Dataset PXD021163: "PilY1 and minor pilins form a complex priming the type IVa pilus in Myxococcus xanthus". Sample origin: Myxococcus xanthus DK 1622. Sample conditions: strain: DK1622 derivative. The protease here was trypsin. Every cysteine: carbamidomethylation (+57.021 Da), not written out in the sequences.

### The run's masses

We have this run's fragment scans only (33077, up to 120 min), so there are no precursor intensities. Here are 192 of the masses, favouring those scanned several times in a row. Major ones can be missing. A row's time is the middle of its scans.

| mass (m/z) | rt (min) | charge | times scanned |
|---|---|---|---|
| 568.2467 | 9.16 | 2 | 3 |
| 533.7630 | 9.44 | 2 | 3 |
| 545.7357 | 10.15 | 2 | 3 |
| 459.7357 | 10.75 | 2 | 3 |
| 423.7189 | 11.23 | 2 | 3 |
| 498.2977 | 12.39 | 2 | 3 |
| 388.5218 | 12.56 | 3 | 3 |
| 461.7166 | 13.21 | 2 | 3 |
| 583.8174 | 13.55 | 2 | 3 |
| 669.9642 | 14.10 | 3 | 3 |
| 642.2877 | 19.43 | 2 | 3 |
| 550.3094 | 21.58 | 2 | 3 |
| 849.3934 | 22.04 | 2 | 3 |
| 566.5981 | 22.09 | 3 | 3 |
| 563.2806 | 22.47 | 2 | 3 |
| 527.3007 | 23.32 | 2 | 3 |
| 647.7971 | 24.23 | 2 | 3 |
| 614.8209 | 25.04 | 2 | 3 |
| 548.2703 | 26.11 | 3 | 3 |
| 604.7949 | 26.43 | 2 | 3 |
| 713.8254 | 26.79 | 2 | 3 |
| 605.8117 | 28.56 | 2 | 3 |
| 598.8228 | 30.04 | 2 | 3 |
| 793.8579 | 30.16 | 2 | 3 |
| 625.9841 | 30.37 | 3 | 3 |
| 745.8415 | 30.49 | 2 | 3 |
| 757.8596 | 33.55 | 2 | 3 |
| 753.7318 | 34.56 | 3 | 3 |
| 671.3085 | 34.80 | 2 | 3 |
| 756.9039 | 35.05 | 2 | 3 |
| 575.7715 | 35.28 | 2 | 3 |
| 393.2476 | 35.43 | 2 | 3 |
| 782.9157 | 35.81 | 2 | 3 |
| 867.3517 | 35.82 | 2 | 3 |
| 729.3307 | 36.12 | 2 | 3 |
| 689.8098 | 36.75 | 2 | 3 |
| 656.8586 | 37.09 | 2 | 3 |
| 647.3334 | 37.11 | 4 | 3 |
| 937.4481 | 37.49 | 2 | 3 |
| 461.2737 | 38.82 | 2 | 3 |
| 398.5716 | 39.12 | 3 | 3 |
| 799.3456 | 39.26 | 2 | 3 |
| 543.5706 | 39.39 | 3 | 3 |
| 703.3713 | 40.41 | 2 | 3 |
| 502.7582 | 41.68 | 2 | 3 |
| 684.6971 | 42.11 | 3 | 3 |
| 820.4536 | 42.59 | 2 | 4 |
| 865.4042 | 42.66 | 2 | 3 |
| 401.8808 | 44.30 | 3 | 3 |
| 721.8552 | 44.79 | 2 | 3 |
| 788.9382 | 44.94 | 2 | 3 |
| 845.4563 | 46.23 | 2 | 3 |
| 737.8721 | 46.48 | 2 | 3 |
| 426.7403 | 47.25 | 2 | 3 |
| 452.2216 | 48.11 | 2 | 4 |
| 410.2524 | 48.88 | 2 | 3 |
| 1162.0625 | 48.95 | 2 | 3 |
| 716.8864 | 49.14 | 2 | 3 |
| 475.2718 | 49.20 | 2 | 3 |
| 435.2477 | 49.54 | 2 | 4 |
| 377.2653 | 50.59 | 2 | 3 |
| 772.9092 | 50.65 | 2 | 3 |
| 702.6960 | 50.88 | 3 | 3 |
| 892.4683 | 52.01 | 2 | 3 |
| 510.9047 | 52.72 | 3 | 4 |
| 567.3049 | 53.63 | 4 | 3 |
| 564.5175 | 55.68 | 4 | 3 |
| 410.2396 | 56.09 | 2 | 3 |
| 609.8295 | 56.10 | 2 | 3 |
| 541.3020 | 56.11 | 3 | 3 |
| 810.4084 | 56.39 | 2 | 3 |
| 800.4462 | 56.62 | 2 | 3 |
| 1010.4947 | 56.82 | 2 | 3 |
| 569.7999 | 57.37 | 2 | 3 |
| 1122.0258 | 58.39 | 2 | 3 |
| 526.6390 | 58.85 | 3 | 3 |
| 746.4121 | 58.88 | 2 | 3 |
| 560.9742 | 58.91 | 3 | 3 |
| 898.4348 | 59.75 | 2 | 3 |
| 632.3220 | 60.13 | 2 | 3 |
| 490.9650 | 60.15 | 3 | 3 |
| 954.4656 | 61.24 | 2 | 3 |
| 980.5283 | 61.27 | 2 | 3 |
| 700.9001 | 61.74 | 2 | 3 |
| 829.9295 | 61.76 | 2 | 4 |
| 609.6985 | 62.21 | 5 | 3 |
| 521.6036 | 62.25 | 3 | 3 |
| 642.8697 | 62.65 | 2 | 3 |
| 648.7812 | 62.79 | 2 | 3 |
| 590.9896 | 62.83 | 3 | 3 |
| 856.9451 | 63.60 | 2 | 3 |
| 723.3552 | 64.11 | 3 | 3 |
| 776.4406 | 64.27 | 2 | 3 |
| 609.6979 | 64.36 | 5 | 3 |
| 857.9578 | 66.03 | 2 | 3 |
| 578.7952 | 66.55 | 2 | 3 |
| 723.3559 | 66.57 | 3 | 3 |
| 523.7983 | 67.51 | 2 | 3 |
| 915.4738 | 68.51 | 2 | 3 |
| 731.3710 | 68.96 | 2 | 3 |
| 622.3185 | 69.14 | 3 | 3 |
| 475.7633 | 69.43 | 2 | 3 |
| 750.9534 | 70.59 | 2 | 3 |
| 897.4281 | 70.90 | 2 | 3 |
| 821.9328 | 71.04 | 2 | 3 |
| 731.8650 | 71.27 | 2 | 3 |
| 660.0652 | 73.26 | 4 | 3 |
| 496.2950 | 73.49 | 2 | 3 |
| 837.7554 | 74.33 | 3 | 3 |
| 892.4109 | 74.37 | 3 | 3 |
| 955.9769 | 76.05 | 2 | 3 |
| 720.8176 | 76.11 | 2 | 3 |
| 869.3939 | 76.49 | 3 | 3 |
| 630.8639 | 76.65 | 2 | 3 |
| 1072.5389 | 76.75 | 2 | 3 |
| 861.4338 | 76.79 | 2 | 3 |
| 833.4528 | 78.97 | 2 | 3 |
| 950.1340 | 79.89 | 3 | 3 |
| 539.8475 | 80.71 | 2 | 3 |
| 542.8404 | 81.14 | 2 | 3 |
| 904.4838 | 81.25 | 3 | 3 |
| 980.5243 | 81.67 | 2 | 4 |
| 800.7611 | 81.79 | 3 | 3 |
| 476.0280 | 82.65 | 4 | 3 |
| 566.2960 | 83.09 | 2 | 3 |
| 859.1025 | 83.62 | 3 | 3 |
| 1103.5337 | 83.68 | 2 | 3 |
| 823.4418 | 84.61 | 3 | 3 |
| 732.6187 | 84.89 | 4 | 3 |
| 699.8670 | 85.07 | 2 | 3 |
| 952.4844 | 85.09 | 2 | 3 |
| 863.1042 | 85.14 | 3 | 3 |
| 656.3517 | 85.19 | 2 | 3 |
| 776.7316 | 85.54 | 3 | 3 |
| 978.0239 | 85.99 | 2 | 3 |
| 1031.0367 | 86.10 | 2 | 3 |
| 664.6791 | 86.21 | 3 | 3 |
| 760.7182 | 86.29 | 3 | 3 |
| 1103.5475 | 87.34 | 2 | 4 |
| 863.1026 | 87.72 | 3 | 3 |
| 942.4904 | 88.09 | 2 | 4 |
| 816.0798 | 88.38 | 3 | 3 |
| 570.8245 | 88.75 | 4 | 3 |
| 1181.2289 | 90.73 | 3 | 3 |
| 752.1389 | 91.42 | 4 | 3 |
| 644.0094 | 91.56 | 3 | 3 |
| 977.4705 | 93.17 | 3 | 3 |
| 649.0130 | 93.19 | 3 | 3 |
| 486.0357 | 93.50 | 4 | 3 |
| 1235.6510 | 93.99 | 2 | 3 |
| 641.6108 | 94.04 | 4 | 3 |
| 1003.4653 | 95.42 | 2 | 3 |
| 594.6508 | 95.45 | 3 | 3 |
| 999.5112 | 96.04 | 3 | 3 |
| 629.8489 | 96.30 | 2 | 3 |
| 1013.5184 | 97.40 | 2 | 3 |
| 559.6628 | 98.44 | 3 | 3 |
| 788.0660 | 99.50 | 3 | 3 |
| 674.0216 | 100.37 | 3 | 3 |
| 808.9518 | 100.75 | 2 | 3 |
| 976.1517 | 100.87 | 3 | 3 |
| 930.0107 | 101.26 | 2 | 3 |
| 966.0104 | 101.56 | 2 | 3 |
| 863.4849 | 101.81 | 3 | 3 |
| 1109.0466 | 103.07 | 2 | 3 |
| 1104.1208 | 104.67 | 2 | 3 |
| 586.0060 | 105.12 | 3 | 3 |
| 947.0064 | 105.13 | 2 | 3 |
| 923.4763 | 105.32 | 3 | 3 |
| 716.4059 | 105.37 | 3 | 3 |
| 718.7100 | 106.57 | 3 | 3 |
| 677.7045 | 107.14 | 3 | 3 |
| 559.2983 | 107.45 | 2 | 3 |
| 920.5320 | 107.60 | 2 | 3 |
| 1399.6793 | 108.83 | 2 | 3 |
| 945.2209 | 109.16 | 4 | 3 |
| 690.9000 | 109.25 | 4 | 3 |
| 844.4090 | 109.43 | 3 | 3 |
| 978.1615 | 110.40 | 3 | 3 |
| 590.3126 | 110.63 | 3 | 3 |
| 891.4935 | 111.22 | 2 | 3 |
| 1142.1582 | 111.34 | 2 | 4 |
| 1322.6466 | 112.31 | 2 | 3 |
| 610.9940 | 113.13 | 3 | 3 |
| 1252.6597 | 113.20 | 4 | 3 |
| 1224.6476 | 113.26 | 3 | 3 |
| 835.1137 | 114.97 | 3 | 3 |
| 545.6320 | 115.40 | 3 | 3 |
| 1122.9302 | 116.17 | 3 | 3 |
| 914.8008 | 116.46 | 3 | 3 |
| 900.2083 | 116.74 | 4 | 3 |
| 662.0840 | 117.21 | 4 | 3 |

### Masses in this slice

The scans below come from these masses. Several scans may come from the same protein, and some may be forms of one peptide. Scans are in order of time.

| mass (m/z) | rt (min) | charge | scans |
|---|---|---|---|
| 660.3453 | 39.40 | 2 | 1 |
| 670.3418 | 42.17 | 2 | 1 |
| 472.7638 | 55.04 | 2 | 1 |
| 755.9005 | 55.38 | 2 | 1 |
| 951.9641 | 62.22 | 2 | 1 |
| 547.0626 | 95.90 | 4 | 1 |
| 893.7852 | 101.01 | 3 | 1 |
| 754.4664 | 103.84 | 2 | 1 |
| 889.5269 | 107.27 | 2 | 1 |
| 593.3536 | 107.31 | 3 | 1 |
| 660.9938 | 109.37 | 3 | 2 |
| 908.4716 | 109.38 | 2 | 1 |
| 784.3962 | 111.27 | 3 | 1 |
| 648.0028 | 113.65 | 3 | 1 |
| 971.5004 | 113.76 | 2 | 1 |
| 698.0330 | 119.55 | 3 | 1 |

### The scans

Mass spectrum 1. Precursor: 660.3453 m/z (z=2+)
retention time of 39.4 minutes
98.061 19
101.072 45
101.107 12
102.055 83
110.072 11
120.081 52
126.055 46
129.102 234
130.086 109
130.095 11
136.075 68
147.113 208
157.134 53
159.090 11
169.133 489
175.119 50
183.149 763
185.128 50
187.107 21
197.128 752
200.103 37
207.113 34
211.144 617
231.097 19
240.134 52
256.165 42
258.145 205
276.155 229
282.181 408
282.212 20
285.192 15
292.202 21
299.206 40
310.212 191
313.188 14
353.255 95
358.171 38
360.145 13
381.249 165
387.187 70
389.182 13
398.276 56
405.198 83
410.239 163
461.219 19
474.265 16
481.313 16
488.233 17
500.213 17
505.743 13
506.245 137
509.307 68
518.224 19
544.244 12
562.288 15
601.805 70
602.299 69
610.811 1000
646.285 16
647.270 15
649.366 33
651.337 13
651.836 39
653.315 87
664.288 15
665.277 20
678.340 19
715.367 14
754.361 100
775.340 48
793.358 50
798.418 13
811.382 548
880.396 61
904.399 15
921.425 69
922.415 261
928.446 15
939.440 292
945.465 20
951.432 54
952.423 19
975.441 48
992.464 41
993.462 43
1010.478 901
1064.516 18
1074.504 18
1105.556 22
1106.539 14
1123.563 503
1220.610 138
Peptide call: VPLAQGTFTEEK (0.99)
Protein: Uncharacterized protein (MXAN_3953, Q1D5E0)
Peak identities: [(147.11, "y1"), (276.16, "y2"), (405.20, "y3"), (506.25, "y4"), (653.32, "y5"), (754.36, "y6"), (811.38, "y7"), (939.44, "y8"), (1010.48, "y9"), (505.74, "y9(2+)"), (1123.56, "y10"), (562.29, "y10(2+)"), (1220.61, "y11"), (610.81, "y11(2+)"), (197.13, "b2"), (310.21, "b3"), (381.25, "b4"), (509.31, "b5"), (129.10, "y1-H2O"), (130.09, "y1-NH3"), (258.15, "y2-H2O"), (387.19, "y3-H2O"), (488.23, "y4-H2O"), (921.43, "y8-H2O"), (922.42, "y8-NH3"), (461.22, "y8-H2O(2+)"), (992.46, "y9-H2O"), (1105.56, "y10-H2O"), (1106.54, "y10-NH3"), (601.81, "y11-H2O(2+)"), (602.30, "y11-NH3(2+)"), (292.20, "b3-H2O"), (649.37, "b7-H2O"), (169.13, "a2"), (353.26, "a4"), (481.31, "a5"), (651.34, "precursor-H2O(2+)"), (651.84, "precursor-NH3(2+)"), (157.13, "int. LA-CO"), (183.15, "int. PL-CO"), (185.13, "int. LA"), (200.10, "int. AQ"), (211.14, "int. PL"), (231.10, "int. TE"), (282.18, "int. PLA"), (313.19, "int. LAQ"), (358.17, "int. AQGT"), (410.24, "int. PLAQ"), (101.07, "imm(Q)"), (101.11, "imm(K)"), (102.06, "imm(E)"), (120.08, "imm(F)"), (993.46, "y9-H2O 13C")]

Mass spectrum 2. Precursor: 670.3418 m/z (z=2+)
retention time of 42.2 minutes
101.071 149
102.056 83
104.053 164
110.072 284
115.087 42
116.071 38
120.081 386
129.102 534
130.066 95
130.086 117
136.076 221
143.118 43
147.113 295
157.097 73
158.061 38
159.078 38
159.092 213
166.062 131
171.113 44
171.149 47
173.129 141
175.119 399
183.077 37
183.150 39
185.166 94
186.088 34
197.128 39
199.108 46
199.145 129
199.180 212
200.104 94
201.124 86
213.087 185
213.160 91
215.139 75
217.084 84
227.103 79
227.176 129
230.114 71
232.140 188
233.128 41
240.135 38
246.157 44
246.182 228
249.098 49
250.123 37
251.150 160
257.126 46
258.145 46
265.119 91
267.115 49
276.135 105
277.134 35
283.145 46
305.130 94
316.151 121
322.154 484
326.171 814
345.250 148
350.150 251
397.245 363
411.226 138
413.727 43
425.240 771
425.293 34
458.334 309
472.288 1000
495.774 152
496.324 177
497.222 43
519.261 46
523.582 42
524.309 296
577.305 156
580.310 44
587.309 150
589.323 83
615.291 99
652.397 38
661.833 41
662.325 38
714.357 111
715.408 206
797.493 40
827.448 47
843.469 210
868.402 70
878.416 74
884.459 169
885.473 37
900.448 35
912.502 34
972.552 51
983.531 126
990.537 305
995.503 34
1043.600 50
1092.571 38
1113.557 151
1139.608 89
Peptide call: WYFQKDPTVR (0.99)
Protein: Uncharacterized protein (MXAN_3953, Q1D5E0)
Peak identities: [(175.12, "y1"), (472.29, "y4"), (587.31, "y5"), (715.41, "y6"), (843.47, "y7"), (990.54, "y8"), (495.77, "y8(2+)"), (577.31, "y9(2+)"), (350.15, "b2"), (497.22, "b3"), (868.40, "b6"), (413.73, "y7-NH3(2+)"), (322.15, "a2"), (661.83, "precursor-NH3(2+)"), (101.07, "imm(Q)"), (120.08, "imm(F)"), (136.08, "imm(Y)"), (159.09, "imm(W)")]

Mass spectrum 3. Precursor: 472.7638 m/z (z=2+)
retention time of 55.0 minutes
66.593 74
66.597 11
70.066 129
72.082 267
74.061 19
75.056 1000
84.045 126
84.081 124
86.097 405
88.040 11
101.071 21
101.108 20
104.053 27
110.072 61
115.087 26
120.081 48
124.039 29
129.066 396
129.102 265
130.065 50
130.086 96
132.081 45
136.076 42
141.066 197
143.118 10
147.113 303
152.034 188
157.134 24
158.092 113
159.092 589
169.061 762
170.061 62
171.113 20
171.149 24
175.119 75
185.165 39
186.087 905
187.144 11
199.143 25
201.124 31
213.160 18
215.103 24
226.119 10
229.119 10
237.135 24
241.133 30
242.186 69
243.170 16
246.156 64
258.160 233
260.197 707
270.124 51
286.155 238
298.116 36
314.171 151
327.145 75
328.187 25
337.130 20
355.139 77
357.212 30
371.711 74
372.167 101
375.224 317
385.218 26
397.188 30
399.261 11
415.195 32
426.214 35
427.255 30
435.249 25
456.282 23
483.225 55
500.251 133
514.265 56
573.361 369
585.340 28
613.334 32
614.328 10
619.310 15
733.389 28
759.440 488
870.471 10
Peptide call: GQWVVDLK (0.99)
Protein: Uncharacterized protein (MXAN_3953, Q1D5E0)
Peak identities: [(147.11, "y1"), (260.20, "y2"), (375.22, "y3"), (573.36, "y5"), (759.44, "y6"), (186.09, "b2"), (372.17, "b3"), (129.10, "y1-H2O"), (130.09, "y1-NH3"), (242.19, "y2-H2O"), (243.17, "y2-NH3"), (357.21, "y3-H2O"), (456.28, "y4-H2O"), (371.71, "y6-NH3(2+)"), (870.47, "y7-NH3"), (435.25, "y7-H2O(2+)"), (169.06, "b2-NH3"), (355.14, "b3-NH3"), (158.09, "a2"), (171.15, "int. VV-CO"), (199.14, "int. VV"), (201.12, "int. DL-CO"), (215.10, "int. VD"), (229.12, "int. DL"), (258.16, "int. WV-CO"), (286.16, "int. WV"), (314.17, "int. VVD"), (328.19, "int. VDL"), (427.26, "int. VVDL"), (500.25, "int. WVVD"), (72.08, "imm(V)"), (84.05, "imm(Q-NH3)"), (84.08, "imm(K-NH3)"), (86.10, "imm(L/I)"), (88.04, "imm(D)"), (101.07, "imm(Q)"), (101.11, "imm(K)"), (159.09, "imm(W)")]

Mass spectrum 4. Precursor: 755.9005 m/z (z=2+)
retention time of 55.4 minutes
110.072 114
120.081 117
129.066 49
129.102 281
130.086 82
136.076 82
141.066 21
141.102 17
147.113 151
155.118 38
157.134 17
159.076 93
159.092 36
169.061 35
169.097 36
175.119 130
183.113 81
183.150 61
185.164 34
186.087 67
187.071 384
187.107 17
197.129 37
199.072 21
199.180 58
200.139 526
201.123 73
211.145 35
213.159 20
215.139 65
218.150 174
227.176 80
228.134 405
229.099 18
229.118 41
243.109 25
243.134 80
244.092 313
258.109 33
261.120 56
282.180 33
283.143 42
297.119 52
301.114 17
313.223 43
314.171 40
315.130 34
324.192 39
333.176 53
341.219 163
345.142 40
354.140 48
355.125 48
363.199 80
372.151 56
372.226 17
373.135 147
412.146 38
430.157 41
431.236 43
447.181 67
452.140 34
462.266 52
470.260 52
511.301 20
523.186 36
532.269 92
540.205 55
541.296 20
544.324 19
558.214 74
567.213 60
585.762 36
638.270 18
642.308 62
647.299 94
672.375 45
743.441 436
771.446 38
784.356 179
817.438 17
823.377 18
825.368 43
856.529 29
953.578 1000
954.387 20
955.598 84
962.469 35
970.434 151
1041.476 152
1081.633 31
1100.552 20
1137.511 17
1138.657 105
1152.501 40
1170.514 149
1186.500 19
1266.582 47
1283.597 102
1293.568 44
Peptide call: DAGEGQPIPALVSTR (0.99)
Protein: ABC transporter, permease protein (MXAN_5698, Q1D0I7)
Peak identities: [(175.12, "y1"), (363.20, "y3"), (462.27, "y4"), (743.44, "y7"), (372.23, "y7(2+)"), (856.53, "y8"), (953.58, "y9"), (1081.63, "y10"), (1138.66, "y11"), (187.07, "b2"), (244.09, "b3"), (373.14, "b4"), (430.16, "b5"), (558.21, "b6"), (169.06, "b2-H2O"), (355.13, "b4-H2O"), (412.15, "b5-H2O"), (540.21, "b6-H2O"), (159.08, "a2"), (345.14, "a4"), (258.11, "int. AGE"), (282.18, "int. IPA"), (297.12, "int. EGQ-H2O"), (315.13, "int. EGQ"), (372.15, "int. GEGQ")]
Likely interfering peptide: NLLEAWHDAQDAK [z=2] - y1 147.11, y2 218.15, b2 228.13, y3 333.18, b3 341.22, b4 470.26, y5 532.27, b5 541.30, y6 647.30, y7 784.36, y8 970.43, y9 1041.48, y10 1170.51, y11 1283.60

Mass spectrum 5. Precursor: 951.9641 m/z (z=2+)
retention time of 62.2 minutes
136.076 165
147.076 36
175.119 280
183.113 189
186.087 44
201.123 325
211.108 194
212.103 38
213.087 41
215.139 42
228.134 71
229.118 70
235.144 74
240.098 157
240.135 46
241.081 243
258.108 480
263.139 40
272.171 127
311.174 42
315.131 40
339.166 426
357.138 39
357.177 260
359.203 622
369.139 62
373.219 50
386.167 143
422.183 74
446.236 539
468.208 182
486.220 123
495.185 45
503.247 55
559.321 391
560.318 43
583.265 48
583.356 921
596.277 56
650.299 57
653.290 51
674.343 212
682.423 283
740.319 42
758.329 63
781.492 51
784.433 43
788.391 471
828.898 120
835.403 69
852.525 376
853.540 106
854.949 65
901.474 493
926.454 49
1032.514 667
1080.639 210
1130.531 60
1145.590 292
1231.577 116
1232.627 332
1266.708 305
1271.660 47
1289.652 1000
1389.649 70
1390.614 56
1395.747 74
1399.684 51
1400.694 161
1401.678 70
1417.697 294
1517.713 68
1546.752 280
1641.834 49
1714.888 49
Peptide call: EVQEQGSLMLNDLSPSR (0.99)
Protein: Uncharacterized protein (MXAN_3953, Q1D5E0)
Peak identities: [(175.12, "y1"), (359.20, "y3"), (446.24, "y4"), (559.32, "y5"), (674.34, "y6"), (788.39, "y7"), (901.47, "y8"), (1032.51, "y9"), (1145.59, "y10"), (1232.63, "y11"), (1289.65, "y12"), (1417.70, "y13"), (1546.75, "y14"), (229.12, "b2"), (357.18, "b3"), (486.22, "b4"), (758.33, "b7"), (1400.69, "y13-NH3"), (828.90, "y15-H2O(2+)"), (211.11, "b2-H2O"), (339.17, "b3-H2O"), (468.21, "b4-H2O"), (653.29, "b6-H2O"), (740.32, "b7-H2O"), (201.12, "a2"), (186.09, "int. QG"), (228.13, "int. VQ"), (240.10, "int. QE-H2O"), (258.11, "int. QE"), (315.13, "int. EQG"), (386.17, "int. QEQ")]

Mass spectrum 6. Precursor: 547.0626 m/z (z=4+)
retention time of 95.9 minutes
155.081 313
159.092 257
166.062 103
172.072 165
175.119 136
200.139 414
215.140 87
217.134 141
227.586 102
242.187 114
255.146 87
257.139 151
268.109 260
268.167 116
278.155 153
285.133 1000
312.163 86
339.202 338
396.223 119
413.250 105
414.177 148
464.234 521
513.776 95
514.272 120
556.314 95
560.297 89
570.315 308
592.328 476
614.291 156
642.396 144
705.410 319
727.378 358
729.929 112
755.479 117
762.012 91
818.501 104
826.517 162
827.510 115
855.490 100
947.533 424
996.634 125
Peptide call: FHESLLKGNLVELLKWMK (0.99)
Protein: Uncharacterized protein (MXAN_3953, Q1D5E0)
Peak identities: [(278.16, "y2"), (464.23, "y3"), (592.33, "y4"), (705.41, "y5"), (818.50, "y6"), (947.53, "y7"), (729.93, "y12(2+)"), (285.13, "b2"), (414.18, "b3"), (614.29, "b5"), (727.38, "b6"), (513.78, "b9(2+)"), (570.32, "b10(2+)"), (257.14, "a2"), (172.07, "int. GN"), (242.19, "int. LK"), (413.25, "int. LKGN"), (159.09, "imm(W)")]

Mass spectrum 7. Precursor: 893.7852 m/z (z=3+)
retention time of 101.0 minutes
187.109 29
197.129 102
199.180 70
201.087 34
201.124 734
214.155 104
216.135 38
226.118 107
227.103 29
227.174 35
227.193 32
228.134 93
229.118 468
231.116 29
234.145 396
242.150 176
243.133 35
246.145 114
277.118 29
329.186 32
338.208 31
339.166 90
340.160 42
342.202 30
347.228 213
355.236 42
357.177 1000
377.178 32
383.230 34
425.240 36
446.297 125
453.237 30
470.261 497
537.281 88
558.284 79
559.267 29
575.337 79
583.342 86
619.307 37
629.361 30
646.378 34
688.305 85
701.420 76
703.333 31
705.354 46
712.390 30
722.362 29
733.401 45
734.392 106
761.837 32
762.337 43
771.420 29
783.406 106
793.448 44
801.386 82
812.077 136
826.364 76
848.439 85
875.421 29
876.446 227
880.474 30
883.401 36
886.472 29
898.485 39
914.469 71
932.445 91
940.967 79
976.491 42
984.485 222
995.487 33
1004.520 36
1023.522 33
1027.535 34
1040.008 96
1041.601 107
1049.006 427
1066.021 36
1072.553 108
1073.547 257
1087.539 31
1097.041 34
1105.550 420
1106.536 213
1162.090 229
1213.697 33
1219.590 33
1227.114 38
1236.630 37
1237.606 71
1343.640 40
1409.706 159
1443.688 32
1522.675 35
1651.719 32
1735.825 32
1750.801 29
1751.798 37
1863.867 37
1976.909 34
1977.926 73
Peptide call: DLQLIESEWRPGGGNFSFAEVISK (0.99)
Protein: Uncharacterized protein (MXAN_3953, Q1D5E0)
Peak identities: [(234.15, "y2"), (347.23, "y3"), (446.30, "y4"), (575.34, "y5"), (646.38, "y6"), (793.45, "y7"), (880.47, "y8"), (1409.71, "y14"), (705.35, "y14(2+)"), (783.41, "y15(2+)"), (876.45, "y16(2+)"), (940.97, "y17(2+)"), (984.49, "y18(2+)"), (1049.01, "y19(2+)"), (1105.55, "y20(2+)"), (1162.09, "y21(2+)"), (229.12, "b2"), (357.18, "b3"), (470.26, "b4"), (583.34, "b5"), (712.39, "b6"), (216.14, "y2-H2O"), (1040.01, "y19-H2O(2+)"), (1097.04, "y20-NH3(2+)"), (339.17, "b3-H2O"), (453.24, "b4-NH3"), (201.12, "a2"), (329.19, "a3"), (199.18, "int. LI-CO"), (201.09, "int. AE"), (214.16, "int. LQ-CO"), (227.17, "int. LI"), (242.15, "int. LQ"), (243.13, "int. IE"), (342.20, "int. EVI"), (355.24, "int. LQL")]

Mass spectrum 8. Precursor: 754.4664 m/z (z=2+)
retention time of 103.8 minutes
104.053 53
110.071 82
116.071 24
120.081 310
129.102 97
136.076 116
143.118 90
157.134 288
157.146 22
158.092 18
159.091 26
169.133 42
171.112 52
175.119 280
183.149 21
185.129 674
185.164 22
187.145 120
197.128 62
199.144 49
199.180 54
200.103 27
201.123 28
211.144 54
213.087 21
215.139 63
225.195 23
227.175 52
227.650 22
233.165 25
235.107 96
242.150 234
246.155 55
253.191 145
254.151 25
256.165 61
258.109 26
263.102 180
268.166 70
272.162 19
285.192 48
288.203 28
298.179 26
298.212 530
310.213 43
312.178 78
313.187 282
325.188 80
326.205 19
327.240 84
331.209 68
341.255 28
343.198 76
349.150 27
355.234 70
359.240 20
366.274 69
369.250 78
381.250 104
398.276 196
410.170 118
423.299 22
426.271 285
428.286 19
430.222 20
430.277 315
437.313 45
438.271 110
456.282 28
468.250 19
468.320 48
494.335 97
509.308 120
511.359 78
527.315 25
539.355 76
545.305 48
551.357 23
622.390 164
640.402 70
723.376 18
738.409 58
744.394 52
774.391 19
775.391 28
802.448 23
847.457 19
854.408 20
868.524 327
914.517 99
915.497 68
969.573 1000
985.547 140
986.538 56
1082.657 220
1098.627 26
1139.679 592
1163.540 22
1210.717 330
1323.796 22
Peptide call: ALLAGITIPLDAAIR (0.99)
Protein: ABC transporter, permease protein (MXAN_5698, Q1D0I7)
Peak identities: [(175.12, "y1"), (288.20, "y2"), (359.24, "y3"), (430.28, "y4"), (545.31, "y5"), (868.52, "y8"), (969.57, "y9"), (1082.66, "y10"), (1139.68, "y11"), (1210.72, "y12"), (1323.80, "y13"), (185.13, "b2"), (298.21, "b3"), (369.25, "b4"), (426.27, "b5"), (539.36, "b6"), (640.40, "b7"), (158.09, "y1-NH3"), (738.41, "y7-NH3"), (622.39, "b7-H2O"), (157.13, "a2"), (341.26, "a4"), (398.28, "a5"), (511.36, "a6"), (143.12, "int. GI-CO"), (171.11, "int. GI"), (183.15, "int. IP-CO"), (187.15, "int. IT-CO"), (197.13, "int. IT-H2O"), (199.18, "int. LL-CO"), (211.14, "int. IP"), (215.14, "int. IT"), (227.18, "int. LL"), (242.15, "int. LAG"), (254.15, "int. GIT-H2O"), (256.17, "int. AAI"), (258.11, "int. DAA"), (272.16, "int. GIT"), (343.20, "int. AGIT"), (355.23, "int. LLAG")]

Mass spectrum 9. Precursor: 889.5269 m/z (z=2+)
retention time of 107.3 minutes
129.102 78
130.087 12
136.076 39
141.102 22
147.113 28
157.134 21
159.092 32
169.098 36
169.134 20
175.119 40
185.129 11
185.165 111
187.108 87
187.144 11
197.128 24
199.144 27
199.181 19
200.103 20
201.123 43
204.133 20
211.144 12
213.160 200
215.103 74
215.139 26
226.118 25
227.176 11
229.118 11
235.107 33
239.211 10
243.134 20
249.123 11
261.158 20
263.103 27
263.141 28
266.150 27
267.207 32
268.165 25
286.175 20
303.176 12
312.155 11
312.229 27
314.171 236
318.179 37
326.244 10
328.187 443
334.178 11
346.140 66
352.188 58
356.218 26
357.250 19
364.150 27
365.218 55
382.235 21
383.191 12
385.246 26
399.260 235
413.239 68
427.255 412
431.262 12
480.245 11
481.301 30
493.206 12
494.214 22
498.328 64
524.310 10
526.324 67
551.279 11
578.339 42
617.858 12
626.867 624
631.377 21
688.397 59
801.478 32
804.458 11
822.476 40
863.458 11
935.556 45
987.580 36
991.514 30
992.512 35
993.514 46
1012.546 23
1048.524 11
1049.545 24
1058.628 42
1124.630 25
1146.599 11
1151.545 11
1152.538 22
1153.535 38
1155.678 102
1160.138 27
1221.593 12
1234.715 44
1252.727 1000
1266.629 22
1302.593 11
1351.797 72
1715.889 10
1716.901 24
Peptide call: LVDVVPPAVSLGSLLGGGK (0.99)
Protein: ABC transporter, permease protein (MXAN_5698, Q1D0I7)
Peak identities: [(147.11, "y1"), (204.13, "y2"), (261.16, "y3"), (318.18, "y4"), (431.26, "y5"), (631.38, "y7"), (688.40, "y8"), (801.48, "y9"), (987.58, "y11"), (1058.63, "y12"), (1155.68, "y13"), (578.34, "y13(2+)"), (1252.73, "y14"), (626.87, "y14(2+)"), (1351.80, "y15"), (213.16, "b2"), (328.19, "b3"), (427.26, "b4"), (526.32, "b5"), (1234.72, "b13"), (129.10, "y1-H2O"), (130.09, "y1-NH3"), (187.11, "y2-NH3"), (617.86, "y14-H2O(2+)"), (185.17, "a2"), (399.26, "a4"), (498.33, "a5"), (141.10, "int. PA-CO"), (169.10, "int. PA"), (169.13, "int. VP-CO"), (197.13, "int. VP"), (199.14, "int. VV"), (199.18, "int. LL-CO"), (201.12, "int. SL"), (215.10, "int. VD"), (227.18, "int. LL"), (266.15, "int. PPA"), (268.17, "int. PAV"), (314.17, "int. VDV"), (365.22, "int. VPPA"), (413.24, "int. VDVV")]

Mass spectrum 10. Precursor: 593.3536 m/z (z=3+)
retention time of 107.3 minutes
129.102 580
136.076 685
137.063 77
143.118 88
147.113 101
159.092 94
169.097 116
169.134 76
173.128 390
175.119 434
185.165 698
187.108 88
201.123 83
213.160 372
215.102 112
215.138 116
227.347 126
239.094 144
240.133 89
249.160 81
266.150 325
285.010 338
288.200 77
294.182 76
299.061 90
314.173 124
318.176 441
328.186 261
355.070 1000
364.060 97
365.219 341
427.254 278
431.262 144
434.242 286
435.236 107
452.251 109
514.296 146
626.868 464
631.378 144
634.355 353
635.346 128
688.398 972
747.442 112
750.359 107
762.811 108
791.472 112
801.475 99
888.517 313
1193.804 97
The same neutral mass as scan 9, at another charge and at about the same time. Shared peaks include scan 9's b4, y1, y4, y5, y7, y8, y9 and y14(2+).
Peptide call: LVDVVPPAVSLGSLLGGGK (0.99)
Protein: ABC transporter, permease protein (MXAN_5698, Q1D0I7)
Peak identities: [(147.11, "y1"), (318.18, "y4"), (431.26, "y5"), (631.38, "y7"), (688.40, "y8"), (801.48, "y9"), (888.52, "y10"), (626.87, "y14(2+)"), (213.16, "b2"), (328.19, "b3"), (427.25, "b4"), (791.47, "b8"), (129.10, "y1-H2O"), (187.11, "y2-NH3"), (185.17, "a2"), (266.15, "int. PPA"), (294.18, "int. VPP"), (314.17, "int. VDV"), (365.22, "int. VPPA"), (452.25, "int. PPAVS")]

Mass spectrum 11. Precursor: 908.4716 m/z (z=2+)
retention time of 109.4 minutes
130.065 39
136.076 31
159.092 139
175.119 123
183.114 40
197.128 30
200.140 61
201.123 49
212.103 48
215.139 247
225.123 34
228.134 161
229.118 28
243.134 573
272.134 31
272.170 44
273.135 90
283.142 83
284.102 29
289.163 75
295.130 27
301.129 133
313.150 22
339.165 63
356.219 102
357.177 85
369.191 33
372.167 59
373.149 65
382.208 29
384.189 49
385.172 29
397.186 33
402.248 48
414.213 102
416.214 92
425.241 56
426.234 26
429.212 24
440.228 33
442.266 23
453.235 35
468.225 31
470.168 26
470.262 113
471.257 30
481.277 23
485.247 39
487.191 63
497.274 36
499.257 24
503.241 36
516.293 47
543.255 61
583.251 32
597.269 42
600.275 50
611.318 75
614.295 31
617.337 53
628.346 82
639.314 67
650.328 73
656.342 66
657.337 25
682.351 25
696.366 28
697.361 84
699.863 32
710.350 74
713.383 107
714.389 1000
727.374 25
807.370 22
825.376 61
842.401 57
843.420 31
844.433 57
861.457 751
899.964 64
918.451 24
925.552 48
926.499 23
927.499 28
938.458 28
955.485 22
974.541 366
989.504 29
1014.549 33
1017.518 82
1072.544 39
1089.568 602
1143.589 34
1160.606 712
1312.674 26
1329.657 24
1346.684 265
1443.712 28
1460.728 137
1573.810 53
Peptide call: LELNWADIFPTNLNR (0.99)
Protein: Uncharacterized protein (MXAN_3953, Q1D5E0)
Peak identities: [(175.12, "y1"), (289.16, "y2"), (402.25, "y3"), (516.29, "y4"), (617.34, "y5"), (714.39, "y6"), (861.46, "y7"), (974.54, "y8"), (1089.57, "y9"), (1160.61, "y10"), (1346.68, "y11"), (1460.73, "y12"), (1573.81, "y13"), (243.13, "b2"), (356.22, "b3"), (470.26, "b4"), (656.34, "b5"), (727.37, "b6"), (842.40, "b7"), (955.49, "b8"), (272.13, "y2-NH3"), (499.26, "y4-NH3"), (697.36, "y6-NH3"), (844.43, "y7-NH3"), (1072.54, "y9-NH3"), (1143.59, "y10-NH3"), (1329.66, "y11-NH3"), (1443.71, "y12-NH3"), (843.42, "y14-NH3(2+)"), (225.12, "b2-H2O"), (453.24, "b4-NH3"), (639.31, "b5-NH3"), (710.35, "b6-NH3"), (825.38, "b7-NH3"), (938.46, "b8-NH3"), (215.14, "a2"), (442.27, "a4"), (628.35, "a5"), (927.50, "a8"), (899.96, "precursor-NH3(2+)"), (200.14, "int. LN-CO"), (201.12, "int. DI-CO"), (228.13, "int. LN"), (229.12, "int. DI"), (273.14, "int. NW-CO"), (301.13, "int. NW"), (313.15, "int. PTN"), (339.17, "int. ELN-H2O"), (357.18, "int. ELN"), (372.17, "int. NWA"), (373.15, "int. WAD"), (414.21, "int. LNW"), (426.23, "int. PTNL"), (485.25, "int. LNWA"), (487.19, "int. NWAD"), (543.26, "int. ELNW"), (159.09, "imm(W)")]

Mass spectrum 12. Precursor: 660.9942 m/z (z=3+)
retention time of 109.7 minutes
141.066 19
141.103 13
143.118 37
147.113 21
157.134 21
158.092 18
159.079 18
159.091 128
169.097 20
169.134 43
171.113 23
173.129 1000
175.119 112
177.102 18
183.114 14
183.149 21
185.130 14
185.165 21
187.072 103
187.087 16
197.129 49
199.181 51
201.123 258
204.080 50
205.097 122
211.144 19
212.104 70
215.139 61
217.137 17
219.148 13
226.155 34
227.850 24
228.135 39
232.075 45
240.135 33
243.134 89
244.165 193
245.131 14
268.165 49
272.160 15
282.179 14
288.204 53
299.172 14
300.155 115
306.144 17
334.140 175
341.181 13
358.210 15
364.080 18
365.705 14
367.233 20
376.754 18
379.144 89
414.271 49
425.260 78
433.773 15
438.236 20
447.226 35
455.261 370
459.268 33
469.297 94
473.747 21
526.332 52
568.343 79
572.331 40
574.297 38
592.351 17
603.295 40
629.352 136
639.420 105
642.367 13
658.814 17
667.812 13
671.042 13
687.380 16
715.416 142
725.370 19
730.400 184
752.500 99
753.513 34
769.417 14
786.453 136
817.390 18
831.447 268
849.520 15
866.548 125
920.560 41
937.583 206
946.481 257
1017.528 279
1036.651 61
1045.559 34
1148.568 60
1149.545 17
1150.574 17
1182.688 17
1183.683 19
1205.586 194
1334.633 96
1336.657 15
Peptide call: TVFGELEGMWTTGFHLR (0.99)
Protein: Uncharacterized protein (MXAN_3953, Q1D5E0)
Peak identities: [(175.12, "y1"), (288.20, "y2"), (425.26, "y3"), (572.33, "y4"), (629.35, "y5"), (730.40, "y6"), (365.71, "y6(2+)"), (831.45, "y7"), (1017.53, "y8"), (1148.57, "y9"), (1205.59, "y10"), (603.30, "y10(2+)"), (1334.63, "y11"), (667.81, "y11(2+)"), (817.39, "y14(2+)"), (201.12, "b2"), (158.09, "y1-NH3"), (658.81, "y11-H2O(2+)"), (183.11, "b2-H2O"), (173.13, "a2"), (177.10, "int. FG-CO"), (187.07, "int. GE"), (205.10, "int. FG"), (215.14, "int. EL-CO"), (243.13, "int. EL"), (300.16, "int. GEL"), (306.14, "int. TGF"), (334.14, "int. FGE"), (447.23, "int. FGEL"), (159.09, "imm(W)")]

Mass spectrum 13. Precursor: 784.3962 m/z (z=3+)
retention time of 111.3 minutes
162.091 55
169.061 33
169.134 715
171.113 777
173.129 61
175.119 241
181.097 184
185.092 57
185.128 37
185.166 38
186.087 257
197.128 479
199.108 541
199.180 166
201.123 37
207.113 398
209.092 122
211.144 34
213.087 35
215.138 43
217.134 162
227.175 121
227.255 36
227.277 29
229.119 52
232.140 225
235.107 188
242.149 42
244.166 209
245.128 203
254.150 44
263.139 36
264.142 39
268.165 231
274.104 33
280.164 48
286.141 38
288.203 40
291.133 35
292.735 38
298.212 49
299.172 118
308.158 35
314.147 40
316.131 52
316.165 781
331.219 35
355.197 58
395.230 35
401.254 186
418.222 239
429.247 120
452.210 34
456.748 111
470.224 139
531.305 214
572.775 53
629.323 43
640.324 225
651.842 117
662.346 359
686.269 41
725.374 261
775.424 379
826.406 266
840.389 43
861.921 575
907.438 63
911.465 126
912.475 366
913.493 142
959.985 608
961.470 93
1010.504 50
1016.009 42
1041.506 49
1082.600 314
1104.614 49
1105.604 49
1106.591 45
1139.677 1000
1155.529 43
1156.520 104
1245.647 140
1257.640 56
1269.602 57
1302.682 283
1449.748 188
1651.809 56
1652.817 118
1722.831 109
Peptide call: FSPTPVASDFGYGLHLMLWGR (0.99)
Protein: Uncharacterized protein (MXAN_3953, Q1D5E0)
Peak identities: [(175.12, "y1"), (232.14, "y2"), (418.22, "y3"), (531.31, "y4"), (662.35, "y5"), (775.42, "y6"), (912.48, "y7"), (456.75, "y7(2+)"), (1082.60, "y9"), (1245.65, "y10"), (1302.68, "y11"), (651.84, "y11(2+)"), (1449.75, "y12"), (725.37, "y12(2+)"), (1651.81, "y14"), (826.41, "y14(2+)"), (1722.83, "y15"), (861.92, "y15(2+)"), (911.47, "y16(2+)"), (959.99, "y17(2+)"), (1010.50, "y18(2+)"), (235.11, "b2"), (629.32, "b6"), (1269.60, "b12"), (314.15, "b3-H2O"), (207.11, "a2"), (268.17, "int. PVA"), (274.10, "int. ASD"), (286.14, "int. SPT"), (355.20, "int. PVAS"), (395.23, "int. PTPV"), (470.22, "int. PVASD")]

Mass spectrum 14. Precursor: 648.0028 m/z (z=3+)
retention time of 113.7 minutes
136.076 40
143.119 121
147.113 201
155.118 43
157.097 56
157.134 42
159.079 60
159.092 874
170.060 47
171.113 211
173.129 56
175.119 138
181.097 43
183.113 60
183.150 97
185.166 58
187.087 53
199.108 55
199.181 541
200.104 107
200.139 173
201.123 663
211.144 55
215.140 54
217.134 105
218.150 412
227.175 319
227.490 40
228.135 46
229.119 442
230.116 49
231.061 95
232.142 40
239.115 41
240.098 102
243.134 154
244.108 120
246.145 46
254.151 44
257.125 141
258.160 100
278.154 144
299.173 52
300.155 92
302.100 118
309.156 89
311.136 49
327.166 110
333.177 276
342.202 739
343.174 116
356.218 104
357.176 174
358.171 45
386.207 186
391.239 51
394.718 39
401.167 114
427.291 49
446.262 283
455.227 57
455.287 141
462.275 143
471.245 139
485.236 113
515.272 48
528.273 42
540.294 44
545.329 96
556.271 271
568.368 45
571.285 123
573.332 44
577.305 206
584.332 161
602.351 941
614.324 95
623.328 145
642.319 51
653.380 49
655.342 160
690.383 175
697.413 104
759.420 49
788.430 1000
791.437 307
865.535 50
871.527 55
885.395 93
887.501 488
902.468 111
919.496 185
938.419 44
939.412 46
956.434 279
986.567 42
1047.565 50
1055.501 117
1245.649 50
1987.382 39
Peptide call: DLQQAVDDAVVWGVLDAK (0.99)
Protein: Uncharacterized protein (MXAN_3953, Q1D5E0)
Peak identities: [(147.11, "y1"), (218.15, "y2"), (333.18, "y3"), (446.26, "y4"), (545.33, "y5"), (602.35, "y6"), (788.43, "y7"), (394.72, "y7(2+)"), (887.50, "y8"), (986.57, "y9"), (229.12, "b2"), (357.18, "b3"), (485.24, "b4"), (556.27, "b5"), (655.34, "b6"), (885.40, "b8"), (956.43, "b9"), (1055.50, "b10"), (200.14, "y2-H2O"), (386.21, "y7-NH3(2+)"), (938.42, "b9-H2O"), (939.41, "b9-NH3"), (201.12, "a2"), (143.12, "int. AV-CO"), (157.10, "int. GV"), (171.11, "int. AV"), (200.10, "int. QA"), (231.06, "int. DD"), (244.11, "int. WG"), (257.13, "int. QQ"), (299.17, "int. QAV"), (300.16, "int. LDA"), (302.10, "int. DDA"), (343.17, "int. VWG"), (401.17, "int. AVDD"), (159.09, "imm(W)")]
Likely interfering peptide: LLDILEPTQQTLDALMK [z=3] - b2 227.18, y2 278.15, b3 342.20, y3 391.24, b4 455.29, y4 462.28, b5 568.37, y5 577.31, y6 690.38, b6 697.41, y7 791.44, y8 919.50, y11 1245.65

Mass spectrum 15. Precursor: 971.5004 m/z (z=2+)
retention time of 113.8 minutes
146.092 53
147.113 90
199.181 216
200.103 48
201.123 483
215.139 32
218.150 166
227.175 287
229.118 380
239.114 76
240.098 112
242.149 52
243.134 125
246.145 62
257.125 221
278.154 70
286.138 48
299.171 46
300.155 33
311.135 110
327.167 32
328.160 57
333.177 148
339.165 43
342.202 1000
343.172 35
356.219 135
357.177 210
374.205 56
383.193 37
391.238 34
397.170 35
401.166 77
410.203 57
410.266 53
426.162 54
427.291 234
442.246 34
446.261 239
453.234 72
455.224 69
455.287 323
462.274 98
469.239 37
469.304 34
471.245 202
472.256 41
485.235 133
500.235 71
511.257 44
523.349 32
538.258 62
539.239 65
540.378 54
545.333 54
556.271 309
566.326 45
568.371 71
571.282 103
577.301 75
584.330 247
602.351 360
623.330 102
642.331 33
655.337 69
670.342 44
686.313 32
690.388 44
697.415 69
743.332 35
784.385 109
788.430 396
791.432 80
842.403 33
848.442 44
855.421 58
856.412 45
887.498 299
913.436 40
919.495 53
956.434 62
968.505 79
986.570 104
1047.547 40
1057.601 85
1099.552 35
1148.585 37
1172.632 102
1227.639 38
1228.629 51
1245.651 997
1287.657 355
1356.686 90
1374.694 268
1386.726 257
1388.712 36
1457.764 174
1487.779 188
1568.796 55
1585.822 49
Same neutral mass as scan 14, at another charge and at about the same time. Shared peaks include scan 14's y2, y3, y4, y5, y6, y7, y8 and y9.
Peptide call: DLQQAVDDAVVWGVLDAK (0.99)
Protein: Uncharacterized protein (MXAN_3953, Q1D5E0)
Peak identities: [(147.11, "y1"), (218.15, "y2"), (333.18, "y3"), (446.26, "y4"), (545.33, "y5"), (602.35, "y6"), (788.43, "y7"), (887.50, "y8"), (986.57, "y9"), (1057.60, "y10"), (1172.63, "y11"), (1287.66, "y12"), (1386.73, "y13"), (1457.76, "y14"), (1585.82, "y15"), (229.12, "b2"), (357.18, "b3"), (485.24, "b4"), (556.27, "b5"), (655.34, "b6"), (956.43, "b9"), (1568.80, "y15-NH3"), (848.44, "y16-H2O(2+)"), (339.17, "b3-H2O"), (538.26, "b5-H2O"), (201.12, "a2"), (200.10, "int. QA"), (242.15, "int. LQ"), (257.13, "int. QQ"), (286.14, "int. AVD"), (299.17, "int. QAV"), (300.16, "int. LDA"), (328.16, "int. QQA"), (401.17, "int. AVDD"), (442.25, "int. VVWG")]
Likely interfering peptide: LLDILEPTQQTLDALMK [z=2] - b2 227.18, y2 278.15, b3 342.20, y3 391.24, b4 455.29, y4 462.27, b5 568.37, y5 577.30, y6 690.39, b6 697.42, y7 791.43, y8 919.50, y9 1047.55, y11 1245.65, y12 1374.69, y13 1487.78

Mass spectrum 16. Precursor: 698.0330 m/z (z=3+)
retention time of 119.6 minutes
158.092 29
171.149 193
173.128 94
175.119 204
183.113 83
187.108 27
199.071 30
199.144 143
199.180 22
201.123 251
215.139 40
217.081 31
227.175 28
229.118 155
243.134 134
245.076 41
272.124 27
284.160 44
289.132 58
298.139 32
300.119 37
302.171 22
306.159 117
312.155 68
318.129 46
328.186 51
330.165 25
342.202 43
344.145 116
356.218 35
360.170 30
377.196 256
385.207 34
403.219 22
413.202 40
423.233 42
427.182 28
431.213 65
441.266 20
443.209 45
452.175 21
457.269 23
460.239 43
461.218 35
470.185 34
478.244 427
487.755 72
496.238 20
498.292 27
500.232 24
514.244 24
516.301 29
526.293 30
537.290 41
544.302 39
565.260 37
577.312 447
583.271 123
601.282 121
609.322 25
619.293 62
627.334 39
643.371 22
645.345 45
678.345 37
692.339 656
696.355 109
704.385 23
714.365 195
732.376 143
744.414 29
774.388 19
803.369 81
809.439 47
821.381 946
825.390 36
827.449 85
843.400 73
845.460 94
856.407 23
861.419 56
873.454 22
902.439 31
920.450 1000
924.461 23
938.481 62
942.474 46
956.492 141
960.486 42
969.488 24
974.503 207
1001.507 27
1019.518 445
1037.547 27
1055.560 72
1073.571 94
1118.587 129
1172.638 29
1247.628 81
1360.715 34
Peptide call: LSETSTLLEVVVEDVTAMR (0.99)
Protein: Uncharacterized protein (MXAN_3953, Q1D5E0)
Peak identities: [(175.12, "y1"), (306.16, "y2"), (377.20, "y3"), (478.24, "y4"), (577.31, "y5"), (692.34, "y6"), (821.38, "y7"), (920.45, "y8"), (1019.52, "y9"), (1118.59, "y10"), (1247.63, "y11"), (1360.72, "y12"), (201.12, "b2"), (330.17, "b3"), (431.21, "b4"), (619.29, "b6"), (732.38, "b7"), (845.46, "b8"), (974.50, "b9"), (1073.57, "b10"), (1172.64, "b11"), (158.09, "y1-NH3"), (289.13, "y2-NH3"), (360.17, "y3-NH3"), (461.22, "y4-NH3"), (803.37, "y7-H2O"), (902.44, "y8-H2O"), (1001.51, "y9-H2O"), (873.45, "y16-NH3(2+)"), (183.11, "b2-H2O"), (312.16, "b3-H2O"), (413.20, "b4-H2O"), (500.23, "b5-H2O"), (601.28, "b6-H2O"), (714.37, "b7-H2O"), (827.45, "b8-H2O"), (956.49, "b9-H2O"), (1055.56, "b10-H2O"), (173.13, "a2"), (302.17, "a3"), (403.22, "a4"), (704.39, "a7"), (171.15, "int. VV-CO"), (199.07, "int. SE-H2O"), (199.14, "int. VV"), (199.18, "int. LL-CO"), (215.14, "int. TL"), (217.08, "int. SE"), (227.18, "int. LL"), (229.12, "int. EV"), (243.13, "int. LE"), (245.08, "int. ED"), (300.12, "int. SET-H2O"), (318.13, "int. SET"), (328.19, "int. EVV"), (342.20, "int. LEV"), (344.15, "int. VED"), (356.22, "int. LLE")]

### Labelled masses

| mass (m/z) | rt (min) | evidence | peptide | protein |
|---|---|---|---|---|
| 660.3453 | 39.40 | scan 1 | VPLAQGTFTEEK | Uncharacterized protein (Q1D5E0) |
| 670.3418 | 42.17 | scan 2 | WYFQKDPTVR | Uncharacterized protein (Q1D5E0) |
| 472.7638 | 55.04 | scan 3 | GQWVVDLK | Uncharacterized protein (Q1D5E0) |
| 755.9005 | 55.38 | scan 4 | DAGEGQPIPALVSTR | ABC transporter, permease protein (Q1D0I7) |
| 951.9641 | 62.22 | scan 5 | EVQEQGSLMLNDLSPSR | Uncharacterized protein (Q1D5E0) |
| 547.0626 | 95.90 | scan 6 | FHESLLKGNLVELLKWMK | Uncharacterized protein (Q1D5E0) |
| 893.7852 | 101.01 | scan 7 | DLQLIESEWRPGGGNFSFAEVISK | Uncharacterized protein (Q1D5E0) |
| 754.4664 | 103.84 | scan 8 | ALLAGITIPLDAAIR | ABC transporter, permease protein (Q1D0I7) |
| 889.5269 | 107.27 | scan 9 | LVDVVPPAVSLGSLLGGGK | ABC transporter, permease protein (Q1D0I7) |
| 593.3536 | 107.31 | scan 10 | LVDVVPPAVSLGSLLGGGK | ABC transporter, permease protein (Q1D0I7) |
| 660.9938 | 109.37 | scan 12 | TVFGELEGMWTTGFHLR | Uncharacterized protein (Q1D5E0) |
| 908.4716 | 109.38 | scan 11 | LELNWADIFPTNLNR | Uncharacterized protein (Q1D5E0) |
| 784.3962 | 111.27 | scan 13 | FSPTPVASDFGYGLHLMLWGR | Uncharacterized protein (Q1D5E0) |
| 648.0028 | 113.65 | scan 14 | DLQQAVDDAVVWGVLDAK | Uncharacterized protein (Q1D5E0) |
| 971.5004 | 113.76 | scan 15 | DLQQAVDDAVVWGVLDAK | Uncharacterized protein (Q1D5E0) |
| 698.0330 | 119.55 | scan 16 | LSETSTLLEVVVEDVTAMR | Uncharacterized protein (Q1D5E0) |

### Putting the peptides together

- Scans 1, 2, 3, 5, 6, 7, 11, 12, 13, 14, 15 and 16: 11 peptides of Uncharacterized protein (MXAN_3953, Q1D5E0). These scans cover residues 103-114, 260-274, 449-485, 562-569, 575-595, 603-620, 702-718, 725-734, 739-762 and 795-811 of its 857 residues.
- Scans 4, 8, 9 and 10: 3 peptides of ABC transporter, permease protein (MXAN_5698, Q1D0I7). These scans cover residues 60-78, 146-160 and 220-234 of its 427 residues.